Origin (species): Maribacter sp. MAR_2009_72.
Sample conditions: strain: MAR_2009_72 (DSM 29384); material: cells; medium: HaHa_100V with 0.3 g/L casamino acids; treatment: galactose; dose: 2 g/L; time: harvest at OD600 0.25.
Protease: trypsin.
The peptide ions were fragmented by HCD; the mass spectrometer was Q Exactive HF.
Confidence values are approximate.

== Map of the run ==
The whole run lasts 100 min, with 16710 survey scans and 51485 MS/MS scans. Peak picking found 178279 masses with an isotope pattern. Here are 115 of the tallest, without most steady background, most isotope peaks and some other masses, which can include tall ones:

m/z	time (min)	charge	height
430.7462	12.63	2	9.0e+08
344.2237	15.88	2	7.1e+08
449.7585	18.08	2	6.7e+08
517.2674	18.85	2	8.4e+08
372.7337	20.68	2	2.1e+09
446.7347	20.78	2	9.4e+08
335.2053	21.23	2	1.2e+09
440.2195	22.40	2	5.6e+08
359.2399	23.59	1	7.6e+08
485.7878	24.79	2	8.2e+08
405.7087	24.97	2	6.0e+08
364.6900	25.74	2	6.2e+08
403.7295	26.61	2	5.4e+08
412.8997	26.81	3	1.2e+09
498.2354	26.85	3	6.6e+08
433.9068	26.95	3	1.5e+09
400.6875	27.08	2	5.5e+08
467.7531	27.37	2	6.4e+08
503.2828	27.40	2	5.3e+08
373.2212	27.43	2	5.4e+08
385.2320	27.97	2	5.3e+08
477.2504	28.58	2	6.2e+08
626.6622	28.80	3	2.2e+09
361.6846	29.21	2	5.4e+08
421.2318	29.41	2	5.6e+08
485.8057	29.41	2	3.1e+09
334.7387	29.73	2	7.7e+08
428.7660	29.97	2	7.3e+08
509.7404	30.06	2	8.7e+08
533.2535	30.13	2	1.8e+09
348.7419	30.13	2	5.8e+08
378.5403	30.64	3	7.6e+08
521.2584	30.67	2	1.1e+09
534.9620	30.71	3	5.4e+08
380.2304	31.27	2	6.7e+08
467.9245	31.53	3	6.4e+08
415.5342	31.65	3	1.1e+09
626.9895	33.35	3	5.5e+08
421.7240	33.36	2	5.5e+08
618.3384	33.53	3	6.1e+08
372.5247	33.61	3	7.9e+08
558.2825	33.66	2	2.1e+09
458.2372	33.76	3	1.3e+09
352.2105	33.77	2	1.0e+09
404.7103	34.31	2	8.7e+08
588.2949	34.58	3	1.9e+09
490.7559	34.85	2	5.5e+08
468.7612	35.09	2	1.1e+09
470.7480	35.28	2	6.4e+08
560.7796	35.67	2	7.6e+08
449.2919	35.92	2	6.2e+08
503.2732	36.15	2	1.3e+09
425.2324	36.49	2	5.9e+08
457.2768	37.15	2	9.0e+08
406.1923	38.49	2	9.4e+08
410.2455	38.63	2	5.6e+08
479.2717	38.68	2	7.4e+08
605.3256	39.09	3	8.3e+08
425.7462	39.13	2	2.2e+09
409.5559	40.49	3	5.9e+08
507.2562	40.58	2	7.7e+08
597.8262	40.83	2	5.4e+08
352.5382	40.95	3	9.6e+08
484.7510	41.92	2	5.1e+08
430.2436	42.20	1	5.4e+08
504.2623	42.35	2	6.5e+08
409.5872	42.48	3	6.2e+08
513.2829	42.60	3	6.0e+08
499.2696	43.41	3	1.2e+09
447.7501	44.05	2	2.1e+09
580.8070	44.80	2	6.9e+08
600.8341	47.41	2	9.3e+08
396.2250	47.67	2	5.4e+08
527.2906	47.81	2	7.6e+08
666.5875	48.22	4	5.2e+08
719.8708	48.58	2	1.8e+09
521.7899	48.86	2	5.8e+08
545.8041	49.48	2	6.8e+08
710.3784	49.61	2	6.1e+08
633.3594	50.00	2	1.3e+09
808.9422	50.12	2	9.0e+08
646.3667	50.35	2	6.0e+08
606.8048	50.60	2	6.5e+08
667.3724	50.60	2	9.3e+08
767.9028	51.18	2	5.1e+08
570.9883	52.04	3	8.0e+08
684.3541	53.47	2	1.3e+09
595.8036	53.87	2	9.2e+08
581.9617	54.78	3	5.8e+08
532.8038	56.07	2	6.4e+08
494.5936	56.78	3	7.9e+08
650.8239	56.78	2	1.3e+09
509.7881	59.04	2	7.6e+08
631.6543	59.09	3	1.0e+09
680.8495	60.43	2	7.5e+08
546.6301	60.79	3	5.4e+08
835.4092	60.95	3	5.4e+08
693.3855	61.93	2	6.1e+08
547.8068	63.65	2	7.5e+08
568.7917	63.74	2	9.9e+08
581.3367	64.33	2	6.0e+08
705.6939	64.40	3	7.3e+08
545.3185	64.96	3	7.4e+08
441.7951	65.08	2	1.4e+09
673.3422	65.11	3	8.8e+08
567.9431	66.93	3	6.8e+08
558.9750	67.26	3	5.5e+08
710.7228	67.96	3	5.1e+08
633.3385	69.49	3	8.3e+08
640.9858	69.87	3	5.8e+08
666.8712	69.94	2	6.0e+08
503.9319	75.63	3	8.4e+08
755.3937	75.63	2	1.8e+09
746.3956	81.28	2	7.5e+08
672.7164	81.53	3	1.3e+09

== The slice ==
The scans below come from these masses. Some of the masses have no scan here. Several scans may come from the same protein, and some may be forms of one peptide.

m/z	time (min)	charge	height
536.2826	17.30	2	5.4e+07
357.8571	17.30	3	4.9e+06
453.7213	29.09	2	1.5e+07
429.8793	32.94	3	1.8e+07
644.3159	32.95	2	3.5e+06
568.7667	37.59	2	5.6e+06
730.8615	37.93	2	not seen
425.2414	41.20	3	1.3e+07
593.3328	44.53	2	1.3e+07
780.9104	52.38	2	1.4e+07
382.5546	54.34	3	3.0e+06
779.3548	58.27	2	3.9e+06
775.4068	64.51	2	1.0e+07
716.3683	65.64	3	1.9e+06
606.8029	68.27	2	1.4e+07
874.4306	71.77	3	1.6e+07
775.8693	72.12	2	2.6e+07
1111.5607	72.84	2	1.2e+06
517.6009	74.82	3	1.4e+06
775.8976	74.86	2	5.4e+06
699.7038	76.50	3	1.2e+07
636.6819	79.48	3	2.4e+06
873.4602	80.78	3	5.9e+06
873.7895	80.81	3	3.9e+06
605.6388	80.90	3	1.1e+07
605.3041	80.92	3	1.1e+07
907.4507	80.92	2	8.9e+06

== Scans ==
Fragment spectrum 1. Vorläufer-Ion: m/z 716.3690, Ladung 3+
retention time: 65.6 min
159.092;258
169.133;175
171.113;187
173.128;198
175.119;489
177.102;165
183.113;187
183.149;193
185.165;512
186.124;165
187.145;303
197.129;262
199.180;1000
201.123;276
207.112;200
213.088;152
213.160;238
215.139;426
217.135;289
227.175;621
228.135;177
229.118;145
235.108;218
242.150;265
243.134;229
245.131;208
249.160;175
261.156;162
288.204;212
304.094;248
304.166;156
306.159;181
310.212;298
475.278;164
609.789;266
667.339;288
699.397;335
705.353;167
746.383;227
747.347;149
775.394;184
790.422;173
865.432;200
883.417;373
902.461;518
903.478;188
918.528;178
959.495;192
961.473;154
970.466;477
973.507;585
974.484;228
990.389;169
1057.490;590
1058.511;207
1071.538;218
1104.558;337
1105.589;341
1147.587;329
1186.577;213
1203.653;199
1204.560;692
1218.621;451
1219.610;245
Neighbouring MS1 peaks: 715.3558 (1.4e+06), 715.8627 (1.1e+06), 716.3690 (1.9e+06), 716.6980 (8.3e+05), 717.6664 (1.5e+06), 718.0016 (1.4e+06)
Peaks accounted for: none made
Best candidate: no confident match

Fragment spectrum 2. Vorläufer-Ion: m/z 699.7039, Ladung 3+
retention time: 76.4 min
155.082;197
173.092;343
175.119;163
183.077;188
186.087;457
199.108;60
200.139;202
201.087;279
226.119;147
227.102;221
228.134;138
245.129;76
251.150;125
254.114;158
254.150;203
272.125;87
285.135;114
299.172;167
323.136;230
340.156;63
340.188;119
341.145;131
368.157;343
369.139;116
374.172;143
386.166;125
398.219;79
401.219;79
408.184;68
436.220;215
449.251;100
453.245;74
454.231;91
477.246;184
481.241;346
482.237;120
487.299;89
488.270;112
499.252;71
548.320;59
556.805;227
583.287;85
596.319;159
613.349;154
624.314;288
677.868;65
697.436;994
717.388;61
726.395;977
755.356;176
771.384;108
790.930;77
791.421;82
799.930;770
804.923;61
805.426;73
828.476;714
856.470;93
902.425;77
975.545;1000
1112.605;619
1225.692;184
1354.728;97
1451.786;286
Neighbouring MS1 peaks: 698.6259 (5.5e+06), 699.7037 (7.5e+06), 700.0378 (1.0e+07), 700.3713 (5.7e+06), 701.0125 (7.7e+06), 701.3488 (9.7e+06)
Peaks accounted for: [(175.119, "y1 +R"), (487.299, "y4 +ALQ"), (697.436, "y6 +PI"), (828.476, "y7 +M"), (975.545, "y8 +F"), (1112.605, "y9 +H"), (556.805, "y9++"), (1225.692, "y10 +L"), (613.349, "y10++"), (1354.728, "y11 +E"), (677.868, "y11++"), (1451.786, "y12 +P"), (726.395, "y12++"), (799.930, "y13++ +F"), (856.470, "y14++ +I"), (201.087, "b2 +EA"), (272.125, "b3 +A"), (386.166, "b4 +N"), (499.252, "b5 +I"), (717.388, "y12-H2O++"), (790.930, "y13-H2O++"), (791.421, "y13-NH3++"), (183.077, "b2-H2O"), (254.114, "b3-H2O"), (368.157, "b4-H2O"), (369.139, "b4-NH3"), (481.241, "b5-H2O"), (173.092, "a2"), (186.087, "int. AN"), (199.108, "int. PE-CO"), (200.139, "int. NI-CO"), (227.102, "int. PE"), (228.134, "int. NI"), (245.129, "int. FP"), (251.150, "int. LH"), (285.135, "int. HF"), (299.172, "int. ANI"), (340.188, "int. PEL"), (374.172, "int. FPE"), (398.219, "int. LHF"), (477.246, "int. PELH"), (624.314, "int. PELHF"), (755.356, "int. PELHFM")]
Best candidate: EAANIFPELHFMPIALQR, probability 99%

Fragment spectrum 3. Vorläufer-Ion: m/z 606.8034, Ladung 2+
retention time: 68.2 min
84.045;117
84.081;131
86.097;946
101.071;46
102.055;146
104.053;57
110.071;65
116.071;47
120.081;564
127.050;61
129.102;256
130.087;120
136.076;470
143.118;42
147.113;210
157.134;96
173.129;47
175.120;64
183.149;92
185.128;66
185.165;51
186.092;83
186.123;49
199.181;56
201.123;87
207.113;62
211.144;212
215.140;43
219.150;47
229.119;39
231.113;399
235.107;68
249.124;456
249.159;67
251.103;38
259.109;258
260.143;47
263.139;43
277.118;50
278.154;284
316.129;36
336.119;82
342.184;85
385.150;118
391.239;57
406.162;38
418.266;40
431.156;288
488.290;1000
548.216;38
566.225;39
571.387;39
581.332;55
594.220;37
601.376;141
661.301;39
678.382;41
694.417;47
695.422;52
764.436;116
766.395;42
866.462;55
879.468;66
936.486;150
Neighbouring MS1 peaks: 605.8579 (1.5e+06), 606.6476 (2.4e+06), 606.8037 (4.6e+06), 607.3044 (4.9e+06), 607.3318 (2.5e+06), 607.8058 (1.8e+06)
Peaks accounted for: [(147.113, "y1 +K"), (278.154, "y2 +M"), (391.239, "y3 +L"), (488.290, "y4 +P"), (601.376, "y5 +I"), (764.436, "y6 +Y"), (879.468, "y7 +D"), (936.486, "y8 +G"), (277.118, "b2 +EF"), (129.102, "y1-H2O"), (130.087, "y1-NH3"), (260.143, "y2-H2O"), (259.109, "b2-H2O"), (316.129, "b3-H2O"), (431.156, "b4-H2O"), (594.220, "b5-H2O"), (102.055, "a1"), (249.124, "a2"), (183.149, "int. IP-CO"), (211.144, "int. IP"), (336.119, "int. GDY"), (342.184, "int. PLM"), (84.045, "imm. E-H2O"), (84.081, "imm. K-NH3"), (86.097, "imm. L/I"), (104.053, "imm. M"), (120.081, "imm. F"), (136.076, "imm. Y")]
Best candidate: EFGDYIPLMK, probability 99%
Source protein: ATP-binding cassette, subfamily F, uup (SAMN05192545_2193, A0ABY0UL11, Maribacter dokdonensis)

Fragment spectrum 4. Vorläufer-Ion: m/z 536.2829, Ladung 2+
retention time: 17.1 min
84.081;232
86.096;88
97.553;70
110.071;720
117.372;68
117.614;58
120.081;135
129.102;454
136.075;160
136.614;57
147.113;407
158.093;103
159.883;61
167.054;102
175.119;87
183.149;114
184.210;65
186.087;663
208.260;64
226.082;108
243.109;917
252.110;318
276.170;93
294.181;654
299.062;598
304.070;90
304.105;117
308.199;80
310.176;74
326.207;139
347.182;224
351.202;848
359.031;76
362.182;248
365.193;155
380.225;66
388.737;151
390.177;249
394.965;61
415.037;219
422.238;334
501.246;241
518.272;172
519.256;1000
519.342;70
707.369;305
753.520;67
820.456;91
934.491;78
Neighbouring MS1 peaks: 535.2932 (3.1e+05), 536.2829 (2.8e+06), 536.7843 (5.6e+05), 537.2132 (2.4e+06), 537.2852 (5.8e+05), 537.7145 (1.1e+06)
Peaks accounted for: [(147.113, "y1 +K"), (310.176, "y2 +Y"), (707.369, "y6"), (820.456, "y7 +I"), (934.491, "y8 +N"), (252.110, "b2 +HN"), (365.193, "b3 +I"), (129.102, "y1-H2O"), (347.182, "b3-H2O"), (84.081, "imm. K-NH3"), (86.096, "imm. L/I"), (110.071, "imm. H"), (136.075, "imm. Y")]
Best candidate: HNIPTAQYK, probability 99%

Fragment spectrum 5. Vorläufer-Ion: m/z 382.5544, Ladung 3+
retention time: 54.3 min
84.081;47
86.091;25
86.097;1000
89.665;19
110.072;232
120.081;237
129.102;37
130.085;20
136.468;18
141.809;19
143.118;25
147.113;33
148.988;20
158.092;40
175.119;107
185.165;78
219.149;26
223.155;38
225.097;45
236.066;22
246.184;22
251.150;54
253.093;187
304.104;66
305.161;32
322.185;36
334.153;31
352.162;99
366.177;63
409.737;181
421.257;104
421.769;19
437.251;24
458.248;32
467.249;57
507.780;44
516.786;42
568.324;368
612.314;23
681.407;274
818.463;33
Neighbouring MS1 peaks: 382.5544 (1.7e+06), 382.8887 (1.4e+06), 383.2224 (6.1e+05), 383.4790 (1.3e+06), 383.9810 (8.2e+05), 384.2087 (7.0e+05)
Peaks accounted for: [(175.119, "y1 +R"), (322.185, "y2 +F"), (421.257, "y3 +V"), (568.324, "y4 +F"), (681.407, "y5 +L"), (818.463, "y6 +H"), (409.737, "y6++"), (467.249, "y7++ +D"), (516.786, "y8++ +V"), (158.092, "y1-NH3"), (305.161, "y2-NH3"), (458.248, "y7-H2O++"), (507.780, "y8-H2O++"), (185.165, "a2"), (223.155, "int. HL-CO"), (225.097, "int. DH-CO"), (251.150, "int. HL"), (253.093, "int. DH"), (352.162, "int. VDH"), (366.177, "int. DHL"), (86.097, "imm. L/I"), (110.072, "imm. H"), (120.081, "imm. F")]
Best candidate: IVDHLFVFR, probability 99%
Source protein: ATP-binding cassette, subfamily F, uup (SAMN05192545_2193, A0ABY0UL11, Maribacter dokdonensis)

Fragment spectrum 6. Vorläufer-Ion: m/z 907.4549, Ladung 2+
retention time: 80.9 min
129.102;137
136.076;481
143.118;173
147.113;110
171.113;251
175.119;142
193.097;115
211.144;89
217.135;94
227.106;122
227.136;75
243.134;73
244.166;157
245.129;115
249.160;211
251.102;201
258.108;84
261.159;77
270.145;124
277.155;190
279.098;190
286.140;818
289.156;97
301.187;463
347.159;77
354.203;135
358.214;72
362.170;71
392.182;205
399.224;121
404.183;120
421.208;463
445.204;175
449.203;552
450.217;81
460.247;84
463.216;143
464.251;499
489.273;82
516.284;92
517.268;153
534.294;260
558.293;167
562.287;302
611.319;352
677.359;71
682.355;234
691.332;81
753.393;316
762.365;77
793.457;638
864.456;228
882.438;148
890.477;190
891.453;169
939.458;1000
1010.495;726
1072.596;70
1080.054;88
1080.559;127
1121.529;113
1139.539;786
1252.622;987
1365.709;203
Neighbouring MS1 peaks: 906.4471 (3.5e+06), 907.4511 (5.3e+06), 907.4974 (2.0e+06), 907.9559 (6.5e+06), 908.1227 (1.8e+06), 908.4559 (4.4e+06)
Peaks accounted for: [(147.113, "y1 +K"), (244.166, "y2 +P"), (301.187, "y3 +G"), (464.251, "y4 +Y"), (611.319, "y5 +F"), (682.355, "y6 +A"), (753.393, "y7 +A"), (882.438, "y8 +E"), (939.458, "y9 +G"), (1010.495, "y10 +A"), (1139.539, "y11 +E"), (1252.622, "y12 +I"), (1365.709, "y13 +I"), (171.113, "b2 +GL"), (286.140, "b3 +D"), (449.203, "b4 +Y"), (562.287, "b5 +I"), (129.102, "y1-H2O"), (1121.529, "y11-H2O"), (143.118, "a2"), (421.208, "a4"), (534.294, "a5"), (243.134, "int. IE"), (249.160, "int. YI-CO"), (251.102, "int. DY-CO"), (258.108, "int. EAG"), (277.155, "int. YI"), (279.098, "int. DY"), (392.182, "int. LDY"), (136.076, "imm. Y")]
Best candidate: GLDYIIEAGEAAFYGPK, probability 99%

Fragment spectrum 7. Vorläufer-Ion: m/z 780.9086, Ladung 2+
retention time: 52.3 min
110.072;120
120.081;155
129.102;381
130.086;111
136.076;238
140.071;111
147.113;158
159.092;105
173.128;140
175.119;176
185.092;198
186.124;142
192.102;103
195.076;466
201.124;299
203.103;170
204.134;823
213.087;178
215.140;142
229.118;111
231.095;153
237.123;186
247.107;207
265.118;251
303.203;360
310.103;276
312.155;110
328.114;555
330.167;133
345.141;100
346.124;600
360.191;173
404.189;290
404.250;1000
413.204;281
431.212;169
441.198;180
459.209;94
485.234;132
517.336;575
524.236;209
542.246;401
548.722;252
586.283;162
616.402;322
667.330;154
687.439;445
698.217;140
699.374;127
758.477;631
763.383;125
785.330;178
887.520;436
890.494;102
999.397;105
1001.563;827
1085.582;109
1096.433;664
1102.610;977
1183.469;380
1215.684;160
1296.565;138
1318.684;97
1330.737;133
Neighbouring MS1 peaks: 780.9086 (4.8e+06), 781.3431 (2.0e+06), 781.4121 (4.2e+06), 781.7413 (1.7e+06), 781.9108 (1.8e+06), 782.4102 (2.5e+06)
Peaks accounted for: [(147.113, "y1 +K"), (204.134, "y2 +G"), (303.203, "y3 +V"), (404.250, "y4 +T"), (517.336, "y5 +I"), (616.402, "y6 +V"), (687.439, "y7 +A"), (758.477, "y8 +A"), (887.520, "y9 +E"), (1001.563, "y10 +N"), (1102.610, "y11 +T"), (1215.684, "y12 +L"), (231.095, "b2 +ET"), (346.124, "b3 +D"), (459.209, "b4 +L"), (129.102, "y1-H2O"), (130.086, "y1-NH3"), (186.124, "y2-H2O"), (1085.582, "y11-NH3"), (213.087, "b2-H2O"), (328.114, "b3-H2O"), (441.198, "b4-H2O"), (542.246, "b5-H2O"), (785.330, "b7-H2O"), (203.103, "a2"), (431.212, "a4"), (173.128, "int. TV-CO"), (201.124, "int. TV"), (215.140, "int. LT"), (229.118, "int. DL"), (312.155, "int. TDL-H2O"), (330.167, "int. TDL"), (345.141, "int. TNE")]
Best candidate: ETDLTNEAAVITVGK, probability 99%

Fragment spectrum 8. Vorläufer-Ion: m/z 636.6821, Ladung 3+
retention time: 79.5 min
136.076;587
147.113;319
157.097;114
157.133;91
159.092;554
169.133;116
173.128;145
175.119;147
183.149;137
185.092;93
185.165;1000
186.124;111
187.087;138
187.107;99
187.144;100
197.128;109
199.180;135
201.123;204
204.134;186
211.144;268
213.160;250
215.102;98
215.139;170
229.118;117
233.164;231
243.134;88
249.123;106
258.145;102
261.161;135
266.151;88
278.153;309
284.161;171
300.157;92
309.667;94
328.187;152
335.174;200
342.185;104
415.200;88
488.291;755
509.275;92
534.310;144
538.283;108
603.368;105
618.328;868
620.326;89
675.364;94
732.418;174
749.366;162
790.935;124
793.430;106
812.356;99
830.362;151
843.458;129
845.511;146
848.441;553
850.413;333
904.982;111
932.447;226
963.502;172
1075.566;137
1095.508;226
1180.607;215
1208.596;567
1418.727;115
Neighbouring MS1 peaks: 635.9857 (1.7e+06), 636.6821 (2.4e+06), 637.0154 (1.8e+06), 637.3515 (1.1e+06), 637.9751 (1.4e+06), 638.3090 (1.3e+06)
Peaks accounted for: [(147.113, "y1 +K"), (278.153, "y2 +M"), (488.291, "y4 +PL"), (790.935, "y13++"), (848.441, "y14++ +D"), (904.982, "y15++ +I"), (213.160, "b2 +VI"), (328.187, "b3 +D"), (185.165, "a2"), (342.185, "int. PLM"), (136.076, "imm. Y")]
Best candidate: VIDVIREFGDYIPLMK, probability 45%; or VIDVIREYGDFIPLMK, probability 40%
More than one peptide fits the precursor and some of the fragments.
Source protein: ATP-binding cassette, subfamily F, uup (SAMN05192545_2193, A0ABY0UL11, Maribacter dokdonensis), if the peptide is right

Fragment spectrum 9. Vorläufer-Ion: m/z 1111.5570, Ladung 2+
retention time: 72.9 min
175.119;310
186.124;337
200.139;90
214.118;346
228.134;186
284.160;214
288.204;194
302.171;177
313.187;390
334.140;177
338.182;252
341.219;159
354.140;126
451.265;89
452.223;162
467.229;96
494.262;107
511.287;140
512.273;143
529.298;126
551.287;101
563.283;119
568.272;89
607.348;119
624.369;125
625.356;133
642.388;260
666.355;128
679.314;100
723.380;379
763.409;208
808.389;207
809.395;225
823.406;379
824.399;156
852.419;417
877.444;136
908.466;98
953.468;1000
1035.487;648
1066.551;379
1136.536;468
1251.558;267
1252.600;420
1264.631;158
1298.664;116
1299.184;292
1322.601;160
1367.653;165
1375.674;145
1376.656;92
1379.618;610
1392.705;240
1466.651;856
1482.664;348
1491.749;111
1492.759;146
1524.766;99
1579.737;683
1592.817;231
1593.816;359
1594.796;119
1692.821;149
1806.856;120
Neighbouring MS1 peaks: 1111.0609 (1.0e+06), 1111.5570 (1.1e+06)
Peaks accounted for: [(175.119, "y1 +R"), (338.182, "y2 +Y"), (452.223, "y3 +N"), (823.406, "y7"), (1035.487, "y9 +PD"), (1136.536, "y10 +T"), (1251.558, "y11 +D"), (1322.601, "y12 +A"), (1379.618, "y13 +G"), (1466.651, "y14 +S"), (1579.737, "y15 +L"), (1692.821, "y16 +I"), (1806.856, "y17 +N"), (302.171, "b3 +TSI"), (529.298, "b5 +LN"), (642.388, "b6 +I"), (284.160, "b3-H2O"), (511.287, "b5-H2O"), (512.273, "b5-NH3"), (624.369, "b6-H2O"), (625.356, "b6-NH3"), (1524.766, "b16-H2O"), (186.124, "int. VN-CO"), (200.139, "int. LN-CO"), (214.118, "int. VN"), (228.134, "int. LN"), (341.219, "int. ILN")]
Best candidate: TSILNILSGADTPDSGQVNYR selected as M+1, probability 99%
Source protein: ATP-binding cassette, subfamily F, uup (SAMN05192545_2193, A0ABY0UL11, Maribacter dokdonensis)

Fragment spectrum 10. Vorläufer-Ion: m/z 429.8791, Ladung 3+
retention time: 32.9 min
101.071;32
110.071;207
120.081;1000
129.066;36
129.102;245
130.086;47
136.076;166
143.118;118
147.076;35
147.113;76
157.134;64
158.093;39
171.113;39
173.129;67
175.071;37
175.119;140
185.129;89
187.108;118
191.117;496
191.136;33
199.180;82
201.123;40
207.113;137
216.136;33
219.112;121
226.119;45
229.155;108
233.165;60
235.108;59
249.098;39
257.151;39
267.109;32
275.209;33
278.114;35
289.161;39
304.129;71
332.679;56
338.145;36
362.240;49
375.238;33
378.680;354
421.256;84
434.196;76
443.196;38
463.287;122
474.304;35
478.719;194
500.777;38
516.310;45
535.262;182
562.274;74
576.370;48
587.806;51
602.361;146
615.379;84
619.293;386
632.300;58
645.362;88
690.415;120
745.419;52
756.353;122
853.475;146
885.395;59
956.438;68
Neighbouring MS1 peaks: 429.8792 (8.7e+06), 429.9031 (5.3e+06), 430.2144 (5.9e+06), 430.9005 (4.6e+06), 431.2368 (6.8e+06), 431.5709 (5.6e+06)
Peaks accounted for: [(175.119, "y1 +R"), (289.161, "y2 +N"), (562.274, "y4 +SW"), (619.293, "y5 +G"), (756.353, "y6 +H"), (378.680, "y6++"), (885.395, "y7 +E"), (956.438, "y8 +A"), (478.719, "y8++"), (535.262, "y9++ +I"), (219.112, "b2 +AF"), (158.093, "y1-NH3"), (434.196, "y7-H2O++"), (191.117, "a2"), (157.134, "int. IA-CO"), (185.129, "int. IA"), (249.098, "int. EH-H2O"), (267.109, "int. EH"), (338.145, "int. AEH"), (110.071, "imm. H"), (120.081, "imm. F")]
Best candidate: AFIAEHGSWNR, probability 99%
Source protein: Glucose/arabinose dehydrogenase, beta-propeller fold (SAMN05192545_1414, A0ABY0UCV2, Maribacter dokdonensis)
Likely also present: ISSFYNITSKK/3 at m/z 429.90, with y1 147.113, b2 201.123, y2 275.209, y3 362.240, y4 463.287, y5 576.370, y6 690.415, y7 853.475

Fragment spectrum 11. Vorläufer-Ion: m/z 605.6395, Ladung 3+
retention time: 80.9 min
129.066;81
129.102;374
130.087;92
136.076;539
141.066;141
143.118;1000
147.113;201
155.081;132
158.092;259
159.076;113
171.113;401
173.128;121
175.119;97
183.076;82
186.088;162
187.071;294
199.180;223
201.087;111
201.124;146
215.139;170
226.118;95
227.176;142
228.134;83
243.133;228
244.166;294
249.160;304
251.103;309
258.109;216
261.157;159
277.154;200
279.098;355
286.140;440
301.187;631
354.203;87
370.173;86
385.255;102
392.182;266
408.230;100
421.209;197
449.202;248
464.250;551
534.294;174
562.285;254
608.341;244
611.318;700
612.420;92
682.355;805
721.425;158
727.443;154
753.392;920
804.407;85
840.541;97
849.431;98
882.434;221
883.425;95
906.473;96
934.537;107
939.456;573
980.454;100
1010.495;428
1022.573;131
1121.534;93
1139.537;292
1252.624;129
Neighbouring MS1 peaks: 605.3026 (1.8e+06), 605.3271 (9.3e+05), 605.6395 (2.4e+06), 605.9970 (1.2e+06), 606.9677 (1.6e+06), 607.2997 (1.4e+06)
Peaks accounted for: [(147.113, "y1 +K"), (244.166, "y2 +P"), (301.187, "y3 +G"), (464.250, "y4 +Y"), (611.318, "y5 +F"), (682.355, "y6 +A"), (753.392, "y7 +A"), (882.434, "y8 +E"), (939.456, "y9 +G"), (1010.495, "y10 +A"), (1139.537, "y11 +E"), (1252.624, "y12 +I"), (171.113, "b2 +GL"), (286.140, "b3 +D"), (449.202, "b4 +Y"), (562.285, "b5 +I"), (804.407, "b7 +IE"), (129.102, "y1-H2O"), (130.087, "y1-NH3"), (1121.534, "y11-H2O"), (143.118, "a2"), (421.209, "a4"), (534.294, "a5"), (129.066, "int. AG"), (155.081, "int. GP"), (159.076, "int. GE-CO"), (183.076, "int. EA-H2O"), (187.071, "int. GE"), (199.180, "int. II-CO"), (201.087, "int. EA"), (215.139, "int. IE-CO"), (227.176, "int. II"), (243.133, "int. IE"), (249.160, "int. YI-CO"), (251.103, "int. DY-CO"), (258.109, "int. EAG"), (277.154, "int. YI"), (279.098, "int. DY"), (392.182, "int. LDY"), (136.076, "imm. Y")]
Best candidate: GLDYIIEAGEAAFYGPK selected as M+1, probability 99%

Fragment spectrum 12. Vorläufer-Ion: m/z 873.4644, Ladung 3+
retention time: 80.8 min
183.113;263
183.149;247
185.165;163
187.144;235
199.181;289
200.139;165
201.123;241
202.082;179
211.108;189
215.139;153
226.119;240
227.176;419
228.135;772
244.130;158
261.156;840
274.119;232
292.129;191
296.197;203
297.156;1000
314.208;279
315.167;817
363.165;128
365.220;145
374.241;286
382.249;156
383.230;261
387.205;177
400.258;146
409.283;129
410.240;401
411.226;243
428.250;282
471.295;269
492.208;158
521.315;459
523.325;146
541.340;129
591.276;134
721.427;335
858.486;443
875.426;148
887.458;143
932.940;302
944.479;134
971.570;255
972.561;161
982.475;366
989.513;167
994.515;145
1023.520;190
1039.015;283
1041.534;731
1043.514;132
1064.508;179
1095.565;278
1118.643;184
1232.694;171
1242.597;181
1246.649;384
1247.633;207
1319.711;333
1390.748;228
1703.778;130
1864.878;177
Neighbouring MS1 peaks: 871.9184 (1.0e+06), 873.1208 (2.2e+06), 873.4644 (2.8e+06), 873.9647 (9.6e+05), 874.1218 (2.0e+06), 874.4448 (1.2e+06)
Peaks accounted for: [(261.156, "y2 +NK"), (374.241, "y3 +I"), (521.315, "y4 +F"), (721.427, "y6 +SI"), (858.486, "y7 +H"), (971.570, "y8 +L"), (1118.643, "y9 +F"), (1232.694, "y10 +N"), (1319.711, "y11 +S"), (1390.748, "y12 +A"), (875.426, "y15++ +DDE"), (1864.878, "y16 +D"), (932.940, "y16++"), (982.475, "y17++ +V"), (1039.015, "y18++ +L"), (1095.565, "y19++ +L"), (228.135, "b2 +LN"), (315.167, "b3 +S"), (428.250, "b4 +I"), (541.340, "b5 +L"), (244.130, "y2-NH3"), (211.108, "b2-NH3"), (297.156, "b3-H2O"), (410.240, "b4-H2O"), (411.226, "b4-NH3"), (523.325, "b5-H2O"), (200.139, "a2"), (400.258, "a4"), (183.113, "int. SI-H2O"), (199.181, "int. IL-CO"), (201.123, "int. SI"), (202.082, "int. NS"), (227.176, "int. IL"), (296.197, "int. SIL-H2O"), (314.208, "int. SIL")]
Best candidate: LNSILLVDDDEASNFLHSIFINK selected as M+1, probability 90%

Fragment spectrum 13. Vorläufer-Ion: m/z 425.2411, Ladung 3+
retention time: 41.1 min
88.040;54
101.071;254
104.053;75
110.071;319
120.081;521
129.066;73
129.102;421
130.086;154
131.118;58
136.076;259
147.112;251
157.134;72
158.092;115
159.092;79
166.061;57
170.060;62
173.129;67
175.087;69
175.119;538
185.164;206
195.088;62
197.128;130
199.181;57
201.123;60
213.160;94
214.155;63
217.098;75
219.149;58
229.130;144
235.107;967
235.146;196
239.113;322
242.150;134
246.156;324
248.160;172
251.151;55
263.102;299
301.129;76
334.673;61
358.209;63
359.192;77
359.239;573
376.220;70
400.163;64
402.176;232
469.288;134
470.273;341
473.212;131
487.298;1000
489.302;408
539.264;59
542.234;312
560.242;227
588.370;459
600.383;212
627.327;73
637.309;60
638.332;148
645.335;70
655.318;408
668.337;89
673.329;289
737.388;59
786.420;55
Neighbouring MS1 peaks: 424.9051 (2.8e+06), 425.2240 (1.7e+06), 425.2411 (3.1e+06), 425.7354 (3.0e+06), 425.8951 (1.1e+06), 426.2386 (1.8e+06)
Peaks accounted for: [(175.119, "y1 +R"), (246.156, "y2 +A"), (359.239, "y3 +I"), (487.298, "y4 +Q"), (600.383, "y5 +L"), (239.113, "b2 +TH"), (402.176, "b3 +Y"), (473.212, "b4 +A"), (560.242, "b5 +S"), (673.329, "b6 +L"), (786.420, "b7 +L"), (158.092, "y1-NH3"), (229.130, "y2-NH3"), (469.288, "y4-H2O"), (470.273, "y4-NH3"), (542.234, "b5-H2O"), (655.318, "b6-H2O"), (645.335, "a6"), (173.129, "int. SL-CO"), (201.123, "int. SL"), (214.155, "int. LQ-CO"), (235.107, "int. YA"), (242.150, "int. LQ"), (301.129, "int. HY"), (101.071, "imm. Q"), (110.071, "imm. H"), (136.076, "imm. Y")]
Best candidate: THYASLLQIAR selected as M+1, probability 99%

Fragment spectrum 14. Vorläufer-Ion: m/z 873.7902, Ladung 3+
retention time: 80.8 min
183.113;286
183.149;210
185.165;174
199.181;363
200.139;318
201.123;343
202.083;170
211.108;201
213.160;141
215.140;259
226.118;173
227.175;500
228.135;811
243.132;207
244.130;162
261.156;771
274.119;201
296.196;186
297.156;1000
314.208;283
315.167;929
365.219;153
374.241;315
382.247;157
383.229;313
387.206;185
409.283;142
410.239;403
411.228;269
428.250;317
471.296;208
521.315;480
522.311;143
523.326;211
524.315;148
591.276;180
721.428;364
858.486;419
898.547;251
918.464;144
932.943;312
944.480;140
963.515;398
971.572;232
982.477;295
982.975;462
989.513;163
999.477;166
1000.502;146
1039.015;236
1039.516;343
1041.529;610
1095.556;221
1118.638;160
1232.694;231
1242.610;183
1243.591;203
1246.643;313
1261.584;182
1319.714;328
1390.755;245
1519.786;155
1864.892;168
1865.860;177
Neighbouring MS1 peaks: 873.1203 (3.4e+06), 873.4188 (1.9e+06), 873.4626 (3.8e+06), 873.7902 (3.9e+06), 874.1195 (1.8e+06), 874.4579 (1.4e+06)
Peaks accounted for: [(261.156, "y2 +NK"), (374.241, "y3 +I"), (521.315, "y4 +F"), (721.428, "y6 +SI"), (858.486, "y7 +H"), (971.572, "y8 +L"), (1118.638, "y9 +F"), (1232.694, "y10 +N"), (1319.714, "y11 +S"), (1390.755, "y12 +A"), (1519.786, "y13 +E"), (1864.892, "y16 +DDD"), (932.943, "y16++"), (982.477, "y17++ +V"), (1039.015, "y18++ +L"), (1095.556, "y19++ +L"), (228.135, "b2 +LN"), (315.167, "b3 +S"), (428.250, "b4 +I"), (244.130, "y2-NH3"), (211.108, "b2-NH3"), (297.156, "b3-H2O"), (410.239, "b4-H2O"), (411.228, "b4-NH3"), (523.326, "b5-H2O"), (524.315, "b5-NH3"), (200.139, "a2"), (183.113, "int. SI-H2O"), (185.165, "int. LV-CO"), (199.181, "int. IL-CO"), (201.123, "int. SI"), (202.083, "int. NS"), (213.160, "int. LV"), (227.175, "int. IL"), (296.196, "int. SIL-H2O"), (314.208, "int. SIL"), (982.975, "y17++ M+1"), (1039.516, "y18++ M+1")]
Best candidate: LNSILLVDDDEASNFLHSIFINK selected as M+2, probability 99%

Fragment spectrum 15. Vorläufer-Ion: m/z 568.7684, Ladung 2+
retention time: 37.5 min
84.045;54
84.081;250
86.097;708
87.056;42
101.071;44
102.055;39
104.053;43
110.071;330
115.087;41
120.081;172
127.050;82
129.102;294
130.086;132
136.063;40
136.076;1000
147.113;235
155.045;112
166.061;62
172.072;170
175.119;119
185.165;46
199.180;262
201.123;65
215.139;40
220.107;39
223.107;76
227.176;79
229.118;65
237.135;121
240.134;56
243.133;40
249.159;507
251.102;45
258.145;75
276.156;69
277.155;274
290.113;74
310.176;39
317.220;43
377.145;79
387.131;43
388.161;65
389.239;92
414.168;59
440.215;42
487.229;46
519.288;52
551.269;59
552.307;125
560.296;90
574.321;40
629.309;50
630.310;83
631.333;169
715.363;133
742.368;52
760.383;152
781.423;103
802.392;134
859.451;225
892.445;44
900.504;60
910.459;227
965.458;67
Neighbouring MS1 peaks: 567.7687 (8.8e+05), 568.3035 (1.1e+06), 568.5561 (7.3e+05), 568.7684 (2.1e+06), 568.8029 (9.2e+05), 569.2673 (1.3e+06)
Peaks accounted for: [(147.113, "y1 +K"), (276.156, "y2 +E"), (389.239, "y3 +L"), (552.307, "y4 +Y"), (715.363, "y5 +Y"), (802.392, "y6 +S"), (965.458, "y7 +Y"), (172.072, "b2 +GN"), (129.102, "y1-H2O"), (130.086, "y1-NH3"), (258.145, "y2-H2O"), (155.045, "b2-NH3"), (414.168, "int. YSY"), (440.215, "int. YYL"), (84.045, "imm. E-H2O"), (84.081, "imm. K-NH3"), (86.097, "imm. L/I"), (87.056, "imm. N"), (102.055, "imm. E"), (136.076, "imm. Y")]
Best candidate: GNYSYYLEK, probability 99%
Source protein: ATP-binding cassette, subfamily F, uup (SAMN05192545_2193, A0ABY0UL11, Maribacter dokdonensis)

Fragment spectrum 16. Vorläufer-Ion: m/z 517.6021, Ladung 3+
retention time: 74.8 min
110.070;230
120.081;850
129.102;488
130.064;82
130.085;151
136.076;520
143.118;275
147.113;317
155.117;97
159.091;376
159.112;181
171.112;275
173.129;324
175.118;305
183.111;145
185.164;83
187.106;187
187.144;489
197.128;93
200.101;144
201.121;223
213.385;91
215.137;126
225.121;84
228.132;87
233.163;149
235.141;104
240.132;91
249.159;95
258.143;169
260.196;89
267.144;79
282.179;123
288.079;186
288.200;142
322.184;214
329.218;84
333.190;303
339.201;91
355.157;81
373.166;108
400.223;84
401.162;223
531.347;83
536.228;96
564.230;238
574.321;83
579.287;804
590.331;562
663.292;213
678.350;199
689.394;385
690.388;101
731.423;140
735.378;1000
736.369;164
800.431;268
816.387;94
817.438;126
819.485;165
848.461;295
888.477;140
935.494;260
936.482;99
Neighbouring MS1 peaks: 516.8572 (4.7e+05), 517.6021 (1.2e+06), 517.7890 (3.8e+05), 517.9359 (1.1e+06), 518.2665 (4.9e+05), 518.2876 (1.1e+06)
Peaks accounted for: [(147.113, "y1 +K"), (333.190, "y2 +W"), (590.331, "y5 +GSL"), (689.394, "y6 +V"), (817.438, "y7 +Q"), (888.477, "y8 +A"), (288.079, "b3 +N[Deamidated]GD"), (401.162, "b4 +L"), (564.230, "b5 +Y"), (663.292, "b6 +V"), (129.102, "y1-H2O"), (130.085, "y1-NH3"), (800.431, "y7-NH3"), (400.223, "y7-H2O++"), (536.228, "a5"), (240.132, "int. GSL-H2O"), (258.143, "int. GSL"), (136.076, "imm. Y"), (159.091, "imm. W")]
Best candidate: N[Deamidated]GDLYVAQVGSLWK, probability 98%
Source protein: Glucose/arabinose dehydrogenase, beta-propeller fold (SAMN05192545_1414, A0ABY0UCV2, Maribacter dokdonensis)

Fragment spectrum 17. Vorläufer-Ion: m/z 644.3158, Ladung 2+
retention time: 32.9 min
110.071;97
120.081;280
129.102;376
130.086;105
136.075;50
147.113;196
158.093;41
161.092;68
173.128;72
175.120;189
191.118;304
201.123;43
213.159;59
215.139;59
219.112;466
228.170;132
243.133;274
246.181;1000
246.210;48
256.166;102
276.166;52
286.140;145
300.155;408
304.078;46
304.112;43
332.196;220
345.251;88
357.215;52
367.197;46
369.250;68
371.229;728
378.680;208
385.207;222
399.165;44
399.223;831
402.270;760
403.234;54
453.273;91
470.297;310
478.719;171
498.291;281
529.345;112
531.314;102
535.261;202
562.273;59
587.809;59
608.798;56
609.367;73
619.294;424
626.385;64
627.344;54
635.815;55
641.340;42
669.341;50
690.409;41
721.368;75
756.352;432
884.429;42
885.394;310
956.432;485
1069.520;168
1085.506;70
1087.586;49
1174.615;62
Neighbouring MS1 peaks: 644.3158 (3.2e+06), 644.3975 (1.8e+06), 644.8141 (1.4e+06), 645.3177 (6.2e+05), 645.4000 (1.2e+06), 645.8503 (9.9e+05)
The same neutral mass as scan 10, at another charge and at about the same time. The peaks in common include that scan's y4, y5, y6, y6++, y7, y8, y8++ and y9++.
Peaks accounted for: [(175.120, "y1 +R"), (562.273, "y4 +SWN"), (619.294, "y5 +G"), (756.352, "y6 +H"), (378.680, "y6++"), (885.394, "y7 +E"), (956.432, "y8 +A"), (478.719, "y8++"), (1069.520, "y9 +I"), (535.261, "y9++"), (608.798, "y10++ +F"), (219.112, "b2 +AF"), (332.196, "b3 +I"), (403.234, "b4 +A"), (669.341, "b6 +EH"), (158.093, "y1-NH3"), (191.118, "a2"), (641.340, "a6"), (110.071, "imm. H"), (120.081, "imm. F")]
Best candidate: AFIAEHGSWNR, probability 99%
Source protein: Glucose/arabinose dehydrogenase, beta-propeller fold (SAMN05192545_1414, A0ABY0UCV2, Maribacter dokdonensis)

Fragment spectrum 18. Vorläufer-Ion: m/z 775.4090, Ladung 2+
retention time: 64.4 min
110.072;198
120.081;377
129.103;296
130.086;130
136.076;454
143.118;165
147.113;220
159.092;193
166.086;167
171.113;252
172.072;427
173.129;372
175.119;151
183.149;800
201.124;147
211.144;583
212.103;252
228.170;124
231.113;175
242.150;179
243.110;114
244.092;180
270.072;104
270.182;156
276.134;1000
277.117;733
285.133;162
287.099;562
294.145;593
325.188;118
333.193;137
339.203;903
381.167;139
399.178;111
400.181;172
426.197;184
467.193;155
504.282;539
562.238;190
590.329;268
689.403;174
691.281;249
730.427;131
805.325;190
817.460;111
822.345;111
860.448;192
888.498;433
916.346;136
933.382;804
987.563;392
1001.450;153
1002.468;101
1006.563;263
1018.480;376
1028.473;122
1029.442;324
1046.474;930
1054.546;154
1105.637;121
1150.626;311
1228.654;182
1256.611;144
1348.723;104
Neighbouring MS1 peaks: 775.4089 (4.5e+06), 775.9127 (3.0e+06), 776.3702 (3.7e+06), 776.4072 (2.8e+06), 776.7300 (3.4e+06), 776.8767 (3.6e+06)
Relative to scan 16, this peptide measures about 0.98 Da lighter. Shared peaks include that scan's y1, y2, y5 and y6. Shifted by that mass: scan 16's b3 to 287.099, b4 to 400.181.
Peaks accounted for: [(147.113, "y1 +K"), (333.193, "y2 +W"), (590.329, "y5 +GSL"), (689.403, "y6 +V"), (817.460, "y7 +Q"), (888.498, "y8 +A"), (987.563, "y9 +V"), (1150.626, "y10 +Y"), (172.072, "b2 +NG"), (287.099, "b3 +D"), (400.181, "b4 +L"), (129.103, "y1-H2O"), (130.086, "y1-NH3"), (270.072, "b3-NH3"), (136.076, "imm. Y"), (159.092, "imm. W")]
Best candidate: NGDLYVAQVGSLWK, probability 90%
Source protein: Glucose/arabinose dehydrogenase, beta-propeller fold (SAMN05192545_1414, A0ABY0UCV2, Maribacter dokdonensis)

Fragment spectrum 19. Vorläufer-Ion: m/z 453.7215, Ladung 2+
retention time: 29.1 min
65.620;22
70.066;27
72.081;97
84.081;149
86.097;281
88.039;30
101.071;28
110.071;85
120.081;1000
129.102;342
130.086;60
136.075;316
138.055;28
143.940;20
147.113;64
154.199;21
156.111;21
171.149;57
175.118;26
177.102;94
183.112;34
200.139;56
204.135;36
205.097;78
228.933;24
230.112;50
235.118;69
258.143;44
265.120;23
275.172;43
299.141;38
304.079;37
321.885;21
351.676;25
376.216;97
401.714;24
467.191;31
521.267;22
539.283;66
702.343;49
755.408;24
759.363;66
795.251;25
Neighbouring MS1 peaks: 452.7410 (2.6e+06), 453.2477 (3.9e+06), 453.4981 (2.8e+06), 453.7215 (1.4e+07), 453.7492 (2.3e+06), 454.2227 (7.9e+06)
Peaks accounted for: [(147.113, "y1 +K"), (275.172, "y2 +Q"), (376.216, "y3 +T"), (539.283, "y4 +Y"), (702.343, "y5 +Y"), (351.676, "y5++"), (759.363, "y6 +G"), (205.097, "b2 +FG"), (129.102, "y1-H2O"), (130.086, "y1-NH3"), (258.143, "y2-NH3"), (521.267, "y4-H2O"), (177.102, "a2"), (230.112, "int. TQ"), (265.120, "int. YT"), (84.081, "imm. K-NH3"), (101.071, "imm. Q"), (120.081, "imm. F"), (136.075, "imm. Y")]
Best candidate: FGYYTQK, probability 99%
Source protein: ATP-binding cassette, subfamily F, uup (SAMN05192545_2193, A0ABY0UL11, Maribacter dokdonensis)

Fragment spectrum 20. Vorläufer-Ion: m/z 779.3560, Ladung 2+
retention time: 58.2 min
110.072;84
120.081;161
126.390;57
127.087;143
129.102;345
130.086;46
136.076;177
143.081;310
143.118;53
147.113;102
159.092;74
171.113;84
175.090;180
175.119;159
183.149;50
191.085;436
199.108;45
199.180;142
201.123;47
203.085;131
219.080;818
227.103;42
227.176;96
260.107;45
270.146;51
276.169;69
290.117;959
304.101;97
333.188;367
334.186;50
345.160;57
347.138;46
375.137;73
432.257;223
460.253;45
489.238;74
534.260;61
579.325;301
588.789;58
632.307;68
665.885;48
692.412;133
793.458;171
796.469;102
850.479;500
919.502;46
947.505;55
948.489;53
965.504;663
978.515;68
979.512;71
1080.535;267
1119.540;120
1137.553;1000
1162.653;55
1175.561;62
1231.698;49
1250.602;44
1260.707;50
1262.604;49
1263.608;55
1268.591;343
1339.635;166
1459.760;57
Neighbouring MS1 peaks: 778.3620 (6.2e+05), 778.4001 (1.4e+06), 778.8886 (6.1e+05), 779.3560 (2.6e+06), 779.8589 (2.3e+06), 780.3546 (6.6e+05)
Peaks accounted for: [(175.119, "y1 +R"), (276.169, "y2 +T"), (333.188, "y3 +G"), (432.257, "y4 +V"), (579.325, "y5 +F"), (692.412, "y6 +L"), (793.458, "y7 +T"), (850.479, "y8 +G"), (965.504, "y9 +N[Deamidated]"), (1080.535, "y10 +D"), (1137.553, "y11 +G"), (1268.591, "y12 +M"), (1339.635, "y13 +A"), (219.080, "b2 +SM"), (290.117, "b3 +A"), (1119.540, "y11-H2O"), (191.085, "a2"), (175.090, "int. MA-CO"), (203.085, "int. MA"), (260.107, "int. AMG"), (375.137, "int. AMGD"), (120.081, "imm. F")]
Best candidate: SMAMGDN[Deamidated]GTLFVGTR, probability 99%
Source protein: Glucose/arabinose dehydrogenase, beta-propeller fold (SAMN05192545_1414, A0ABY0UCV2, Maribacter dokdonensis)

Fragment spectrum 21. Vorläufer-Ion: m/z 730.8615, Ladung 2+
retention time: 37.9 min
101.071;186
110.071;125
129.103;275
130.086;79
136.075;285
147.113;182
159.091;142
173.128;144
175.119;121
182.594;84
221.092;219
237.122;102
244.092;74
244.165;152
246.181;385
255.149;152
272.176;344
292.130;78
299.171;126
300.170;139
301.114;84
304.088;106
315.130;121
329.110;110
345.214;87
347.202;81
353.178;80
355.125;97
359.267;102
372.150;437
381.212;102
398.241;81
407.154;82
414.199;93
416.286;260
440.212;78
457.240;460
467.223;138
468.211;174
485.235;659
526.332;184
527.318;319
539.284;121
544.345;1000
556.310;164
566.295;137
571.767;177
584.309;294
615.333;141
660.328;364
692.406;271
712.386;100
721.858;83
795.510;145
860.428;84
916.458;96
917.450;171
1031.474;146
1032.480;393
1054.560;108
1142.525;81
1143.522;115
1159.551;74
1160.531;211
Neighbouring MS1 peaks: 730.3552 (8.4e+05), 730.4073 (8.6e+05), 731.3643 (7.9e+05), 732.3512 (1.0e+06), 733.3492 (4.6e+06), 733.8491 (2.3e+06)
Peaks accounted for: [(147.113, "y1 +K"), (244.165, "y2 +P"), (345.214, "y3 +T"), (692.406, "y6 +PIH"), (1054.560, "y9 +SFQ"), (221.092, "b2 +YG"), (292.130, "b3 +A"), (407.154, "b4 +D"), (129.103, "y1-H2O"), (130.086, "y1-NH3"), (721.858, "parent-H2O++"), (101.071, "imm. Q"), (110.071, "imm. H"), (136.075, "imm. Y")]
Best candidate: YGADSFQPIHTPK, probability 90%

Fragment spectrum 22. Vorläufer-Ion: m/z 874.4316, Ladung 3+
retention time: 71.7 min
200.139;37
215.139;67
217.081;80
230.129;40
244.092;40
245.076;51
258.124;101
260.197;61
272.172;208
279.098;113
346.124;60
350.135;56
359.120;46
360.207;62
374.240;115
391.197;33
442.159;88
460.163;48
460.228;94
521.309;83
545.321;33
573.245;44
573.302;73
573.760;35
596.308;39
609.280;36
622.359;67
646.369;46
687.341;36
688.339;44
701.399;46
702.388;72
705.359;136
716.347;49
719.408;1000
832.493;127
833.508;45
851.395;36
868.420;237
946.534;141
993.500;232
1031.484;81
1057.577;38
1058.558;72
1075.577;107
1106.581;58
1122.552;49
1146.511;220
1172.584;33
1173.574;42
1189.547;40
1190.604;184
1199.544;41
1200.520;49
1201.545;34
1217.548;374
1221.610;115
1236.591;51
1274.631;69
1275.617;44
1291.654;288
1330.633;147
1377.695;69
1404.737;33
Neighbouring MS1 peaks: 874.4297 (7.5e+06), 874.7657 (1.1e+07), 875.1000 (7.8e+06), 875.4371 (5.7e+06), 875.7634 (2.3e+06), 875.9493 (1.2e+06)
Peaks accounted for: [(260.197, "y2 +LK"), (374.240, "y3 +N"), (521.309, "y4 +F"), (622.359, "y5 +T"), (719.408, "y6 +P"), (360.207, "y6++"), (832.493, "y7 +L"), (946.534, "y8 +N"), (1075.577, "y9 +E"), (1190.604, "y10 +D"), (1291.654, "y11 +T"), (1404.737, "y12 +I"), (391.197, "b3 +KFD"), (705.359, "b6 +NSL"), (868.420, "b7 +Y"), (1031.484, "b8 +Y"), (1146.511, "b9 +D"), (573.760, "b9++"), (1217.548, "b10 +A"), (609.280, "b10++"), (1330.633, "b11 +I"), (716.347, "b12++ +T"), (701.399, "y6-H2O"), (702.388, "y6-NH3"), (1057.577, "y9-H2O"), (1058.558, "y9-NH3"), (1172.584, "y10-H2O"), (1274.631, "y11-NH3"), (687.341, "b6-H2O"), (851.395, "b7-NH3"), (1199.544, "b10-H2O"), (1200.520, "b10-NH3"), (1189.547, "a10"), (215.139, "int. IT"), (217.081, "int. TD"), (244.092, "int. EN"), (245.076, "int. DE"), (279.098, "int. YD"), (346.124, "int. TDE"), (350.135, "int. YDA"), (359.120, "int. DEN"), (442.159, "int. YYD"), (573.302, "int. PTFNL")]
Best candidate: KFDNSLYYDAITDENLPTFNLK, probability 99%
Likely also present: WALGVDLPNSVTSFGGK/2 at m/z 874.46, with b2 258.124, y6 596.308, y10 993.500, y11 1106.581, y12 1221.610, y14 1377.695

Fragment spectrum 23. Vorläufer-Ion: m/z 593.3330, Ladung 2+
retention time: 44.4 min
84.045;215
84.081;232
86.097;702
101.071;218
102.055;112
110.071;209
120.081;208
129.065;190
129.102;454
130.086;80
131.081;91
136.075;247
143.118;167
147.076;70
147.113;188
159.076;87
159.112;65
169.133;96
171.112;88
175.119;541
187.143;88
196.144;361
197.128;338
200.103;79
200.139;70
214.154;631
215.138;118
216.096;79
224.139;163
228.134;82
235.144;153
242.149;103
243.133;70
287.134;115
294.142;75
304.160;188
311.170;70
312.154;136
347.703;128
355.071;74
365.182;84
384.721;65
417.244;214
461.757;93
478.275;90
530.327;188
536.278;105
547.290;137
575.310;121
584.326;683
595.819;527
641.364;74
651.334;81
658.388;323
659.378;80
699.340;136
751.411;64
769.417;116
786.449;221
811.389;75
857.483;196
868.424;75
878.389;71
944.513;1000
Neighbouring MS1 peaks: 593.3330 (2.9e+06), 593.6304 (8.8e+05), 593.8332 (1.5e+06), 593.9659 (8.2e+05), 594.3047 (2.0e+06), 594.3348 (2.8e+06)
Peaks accounted for: [(175.119, "y1 +R"), (304.160, "y2 +E"), (417.244, "y3 +L"), (530.327, "y4 +L"), (658.388, "y5 +Q"), (786.449, "y6 +Q"), (857.483, "y7 +A"), (944.513, "y8 +S"), (242.149, "b2 +QI"), (769.417, "b7"), (287.134, "y2-NH3"), (641.364, "y5-NH3"), (384.721, "y6-H2O++"), (224.139, "b2-H2O"), (311.170, "b3-H2O"), (312.154, "b3-NH3"), (751.411, "b7-H2O"), (101.071, "a1"), (214.154, "a2"), (584.326, "parent-H2O++"), (131.081, "int. SA-CO"), (159.076, "int. SA"), (200.103, "int. AQ"), (215.138, "int. LE-CO"), (243.133, "int. LE"), (84.045, "imm. E-H2O"), (86.097, "imm. L/I"), (102.055, "imm. E")]
Best candidate: QISAQQLLER, probability 99%
Source protein: ATP-binding cassette, subfamily F, uup (SAMN05192545_2193, A0ABY0UL11, Maribacter dokdonensis)

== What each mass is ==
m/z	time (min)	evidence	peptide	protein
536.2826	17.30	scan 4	HNIPTAQYK	-
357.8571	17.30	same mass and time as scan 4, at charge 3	HNIPTAQYK	-
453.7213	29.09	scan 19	FGYYTQK	ATP-binding cassette, subfamily F, uup (A0ABY0UL11)
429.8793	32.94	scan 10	AFIAEHGSWNR	Glucose/arabinose dehydrogenase, beta-propeller fold (A0ABY0UCV2)
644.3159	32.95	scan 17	AFIAEHGSWNR	Glucose/arabinose dehydrogenase, beta-propeller fold (A0ABY0UCV2)
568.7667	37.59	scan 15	GNYSYYLEK	ATP-binding cassette, subfamily F, uup (A0ABY0UL11)
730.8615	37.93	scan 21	YGADSFQPIHTPK	-
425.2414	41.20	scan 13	THYASLLQIAR selected as M+1	-
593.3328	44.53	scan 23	QISAQQLLER	ATP-binding cassette, subfamily F, uup (A0ABY0UL11)
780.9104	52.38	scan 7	ETDLTNEAAVITVGK	-
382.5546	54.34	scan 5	IVDHLFVFR	ATP-binding cassette, subfamily F, uup (A0ABY0UL11)
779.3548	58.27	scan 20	SMAMGDN[Deamidated]GTLFVGTR	Glucose/arabinose dehydrogenase, beta-propeller fold (A0ABY0UCV2)
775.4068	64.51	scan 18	NGDLYVAQVGSLWK	Glucose/arabinose dehydrogenase, beta-propeller fold (A0ABY0UCV2)
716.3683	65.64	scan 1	no label	-
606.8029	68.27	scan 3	EFGDYIPLMK	ATP-binding cassette, subfamily F, uup (A0ABY0UL11)
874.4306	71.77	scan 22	KFDNSLYYDAITDENLPTFNLK	-
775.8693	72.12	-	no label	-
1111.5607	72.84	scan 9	TSILNILSGADTPDSGQVNYR selected as M+1	ATP-binding cassette, subfamily F, uup (A0ABY0UL11)
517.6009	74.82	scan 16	N[Deamidated]GDLYVAQVGSLWK	Glucose/arabinose dehydrogenase, beta-propeller fold (A0ABY0UCV2)
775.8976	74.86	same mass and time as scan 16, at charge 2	N[Deamidated]GDLYVAQVGSLWK	Glucose/arabinose dehydrogenase, beta-propeller fold (A0ABY0UCV2)
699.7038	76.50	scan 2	EAANIFPELHFMPIALQR	-
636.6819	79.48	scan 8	VIDVIREFGDYIPLMK (only a guess)	ATP-binding cassette, subfamily F, uup (A0ABY0UL11), if the peptide is right
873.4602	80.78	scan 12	LNSILLVDDDEASNFLHSIFINK selected as M+1	-
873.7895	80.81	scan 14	LNSILLVDDDEASNFLHSIFINK selected as M+2	-
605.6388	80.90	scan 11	GLDYIIEAGEAAFYGPK selected as M+1	-
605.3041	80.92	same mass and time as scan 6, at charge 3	GLDYIIEAGEAAFYGPK	-
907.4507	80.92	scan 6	GLDYIIEAGEAAFYGPK	-

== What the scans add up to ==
- Scans 3, 5, 9, 15, 19 and 23: 6 peptides of ATP-binding cassette, subfamily F, uup (SAMN05192545_2193, A0ABY0UL11, Maribacter dokdonensis). These scans cover residues 43-63, 231-239, 377-383, 399-408, 411-420 and 497-505 of its 623 residues. Scan 8 may belong here too.
- Scans 10, 16, 17, 18 and 20: 3 peptides of Glucose/arabinose dehydrogenase, beta-propeller fold (SAMN05192545_1414, A0ABY0UCV2, Maribacter dokdonensis). These scans cover residues 68-82, 118-131 and 311-321 of its 395 residues.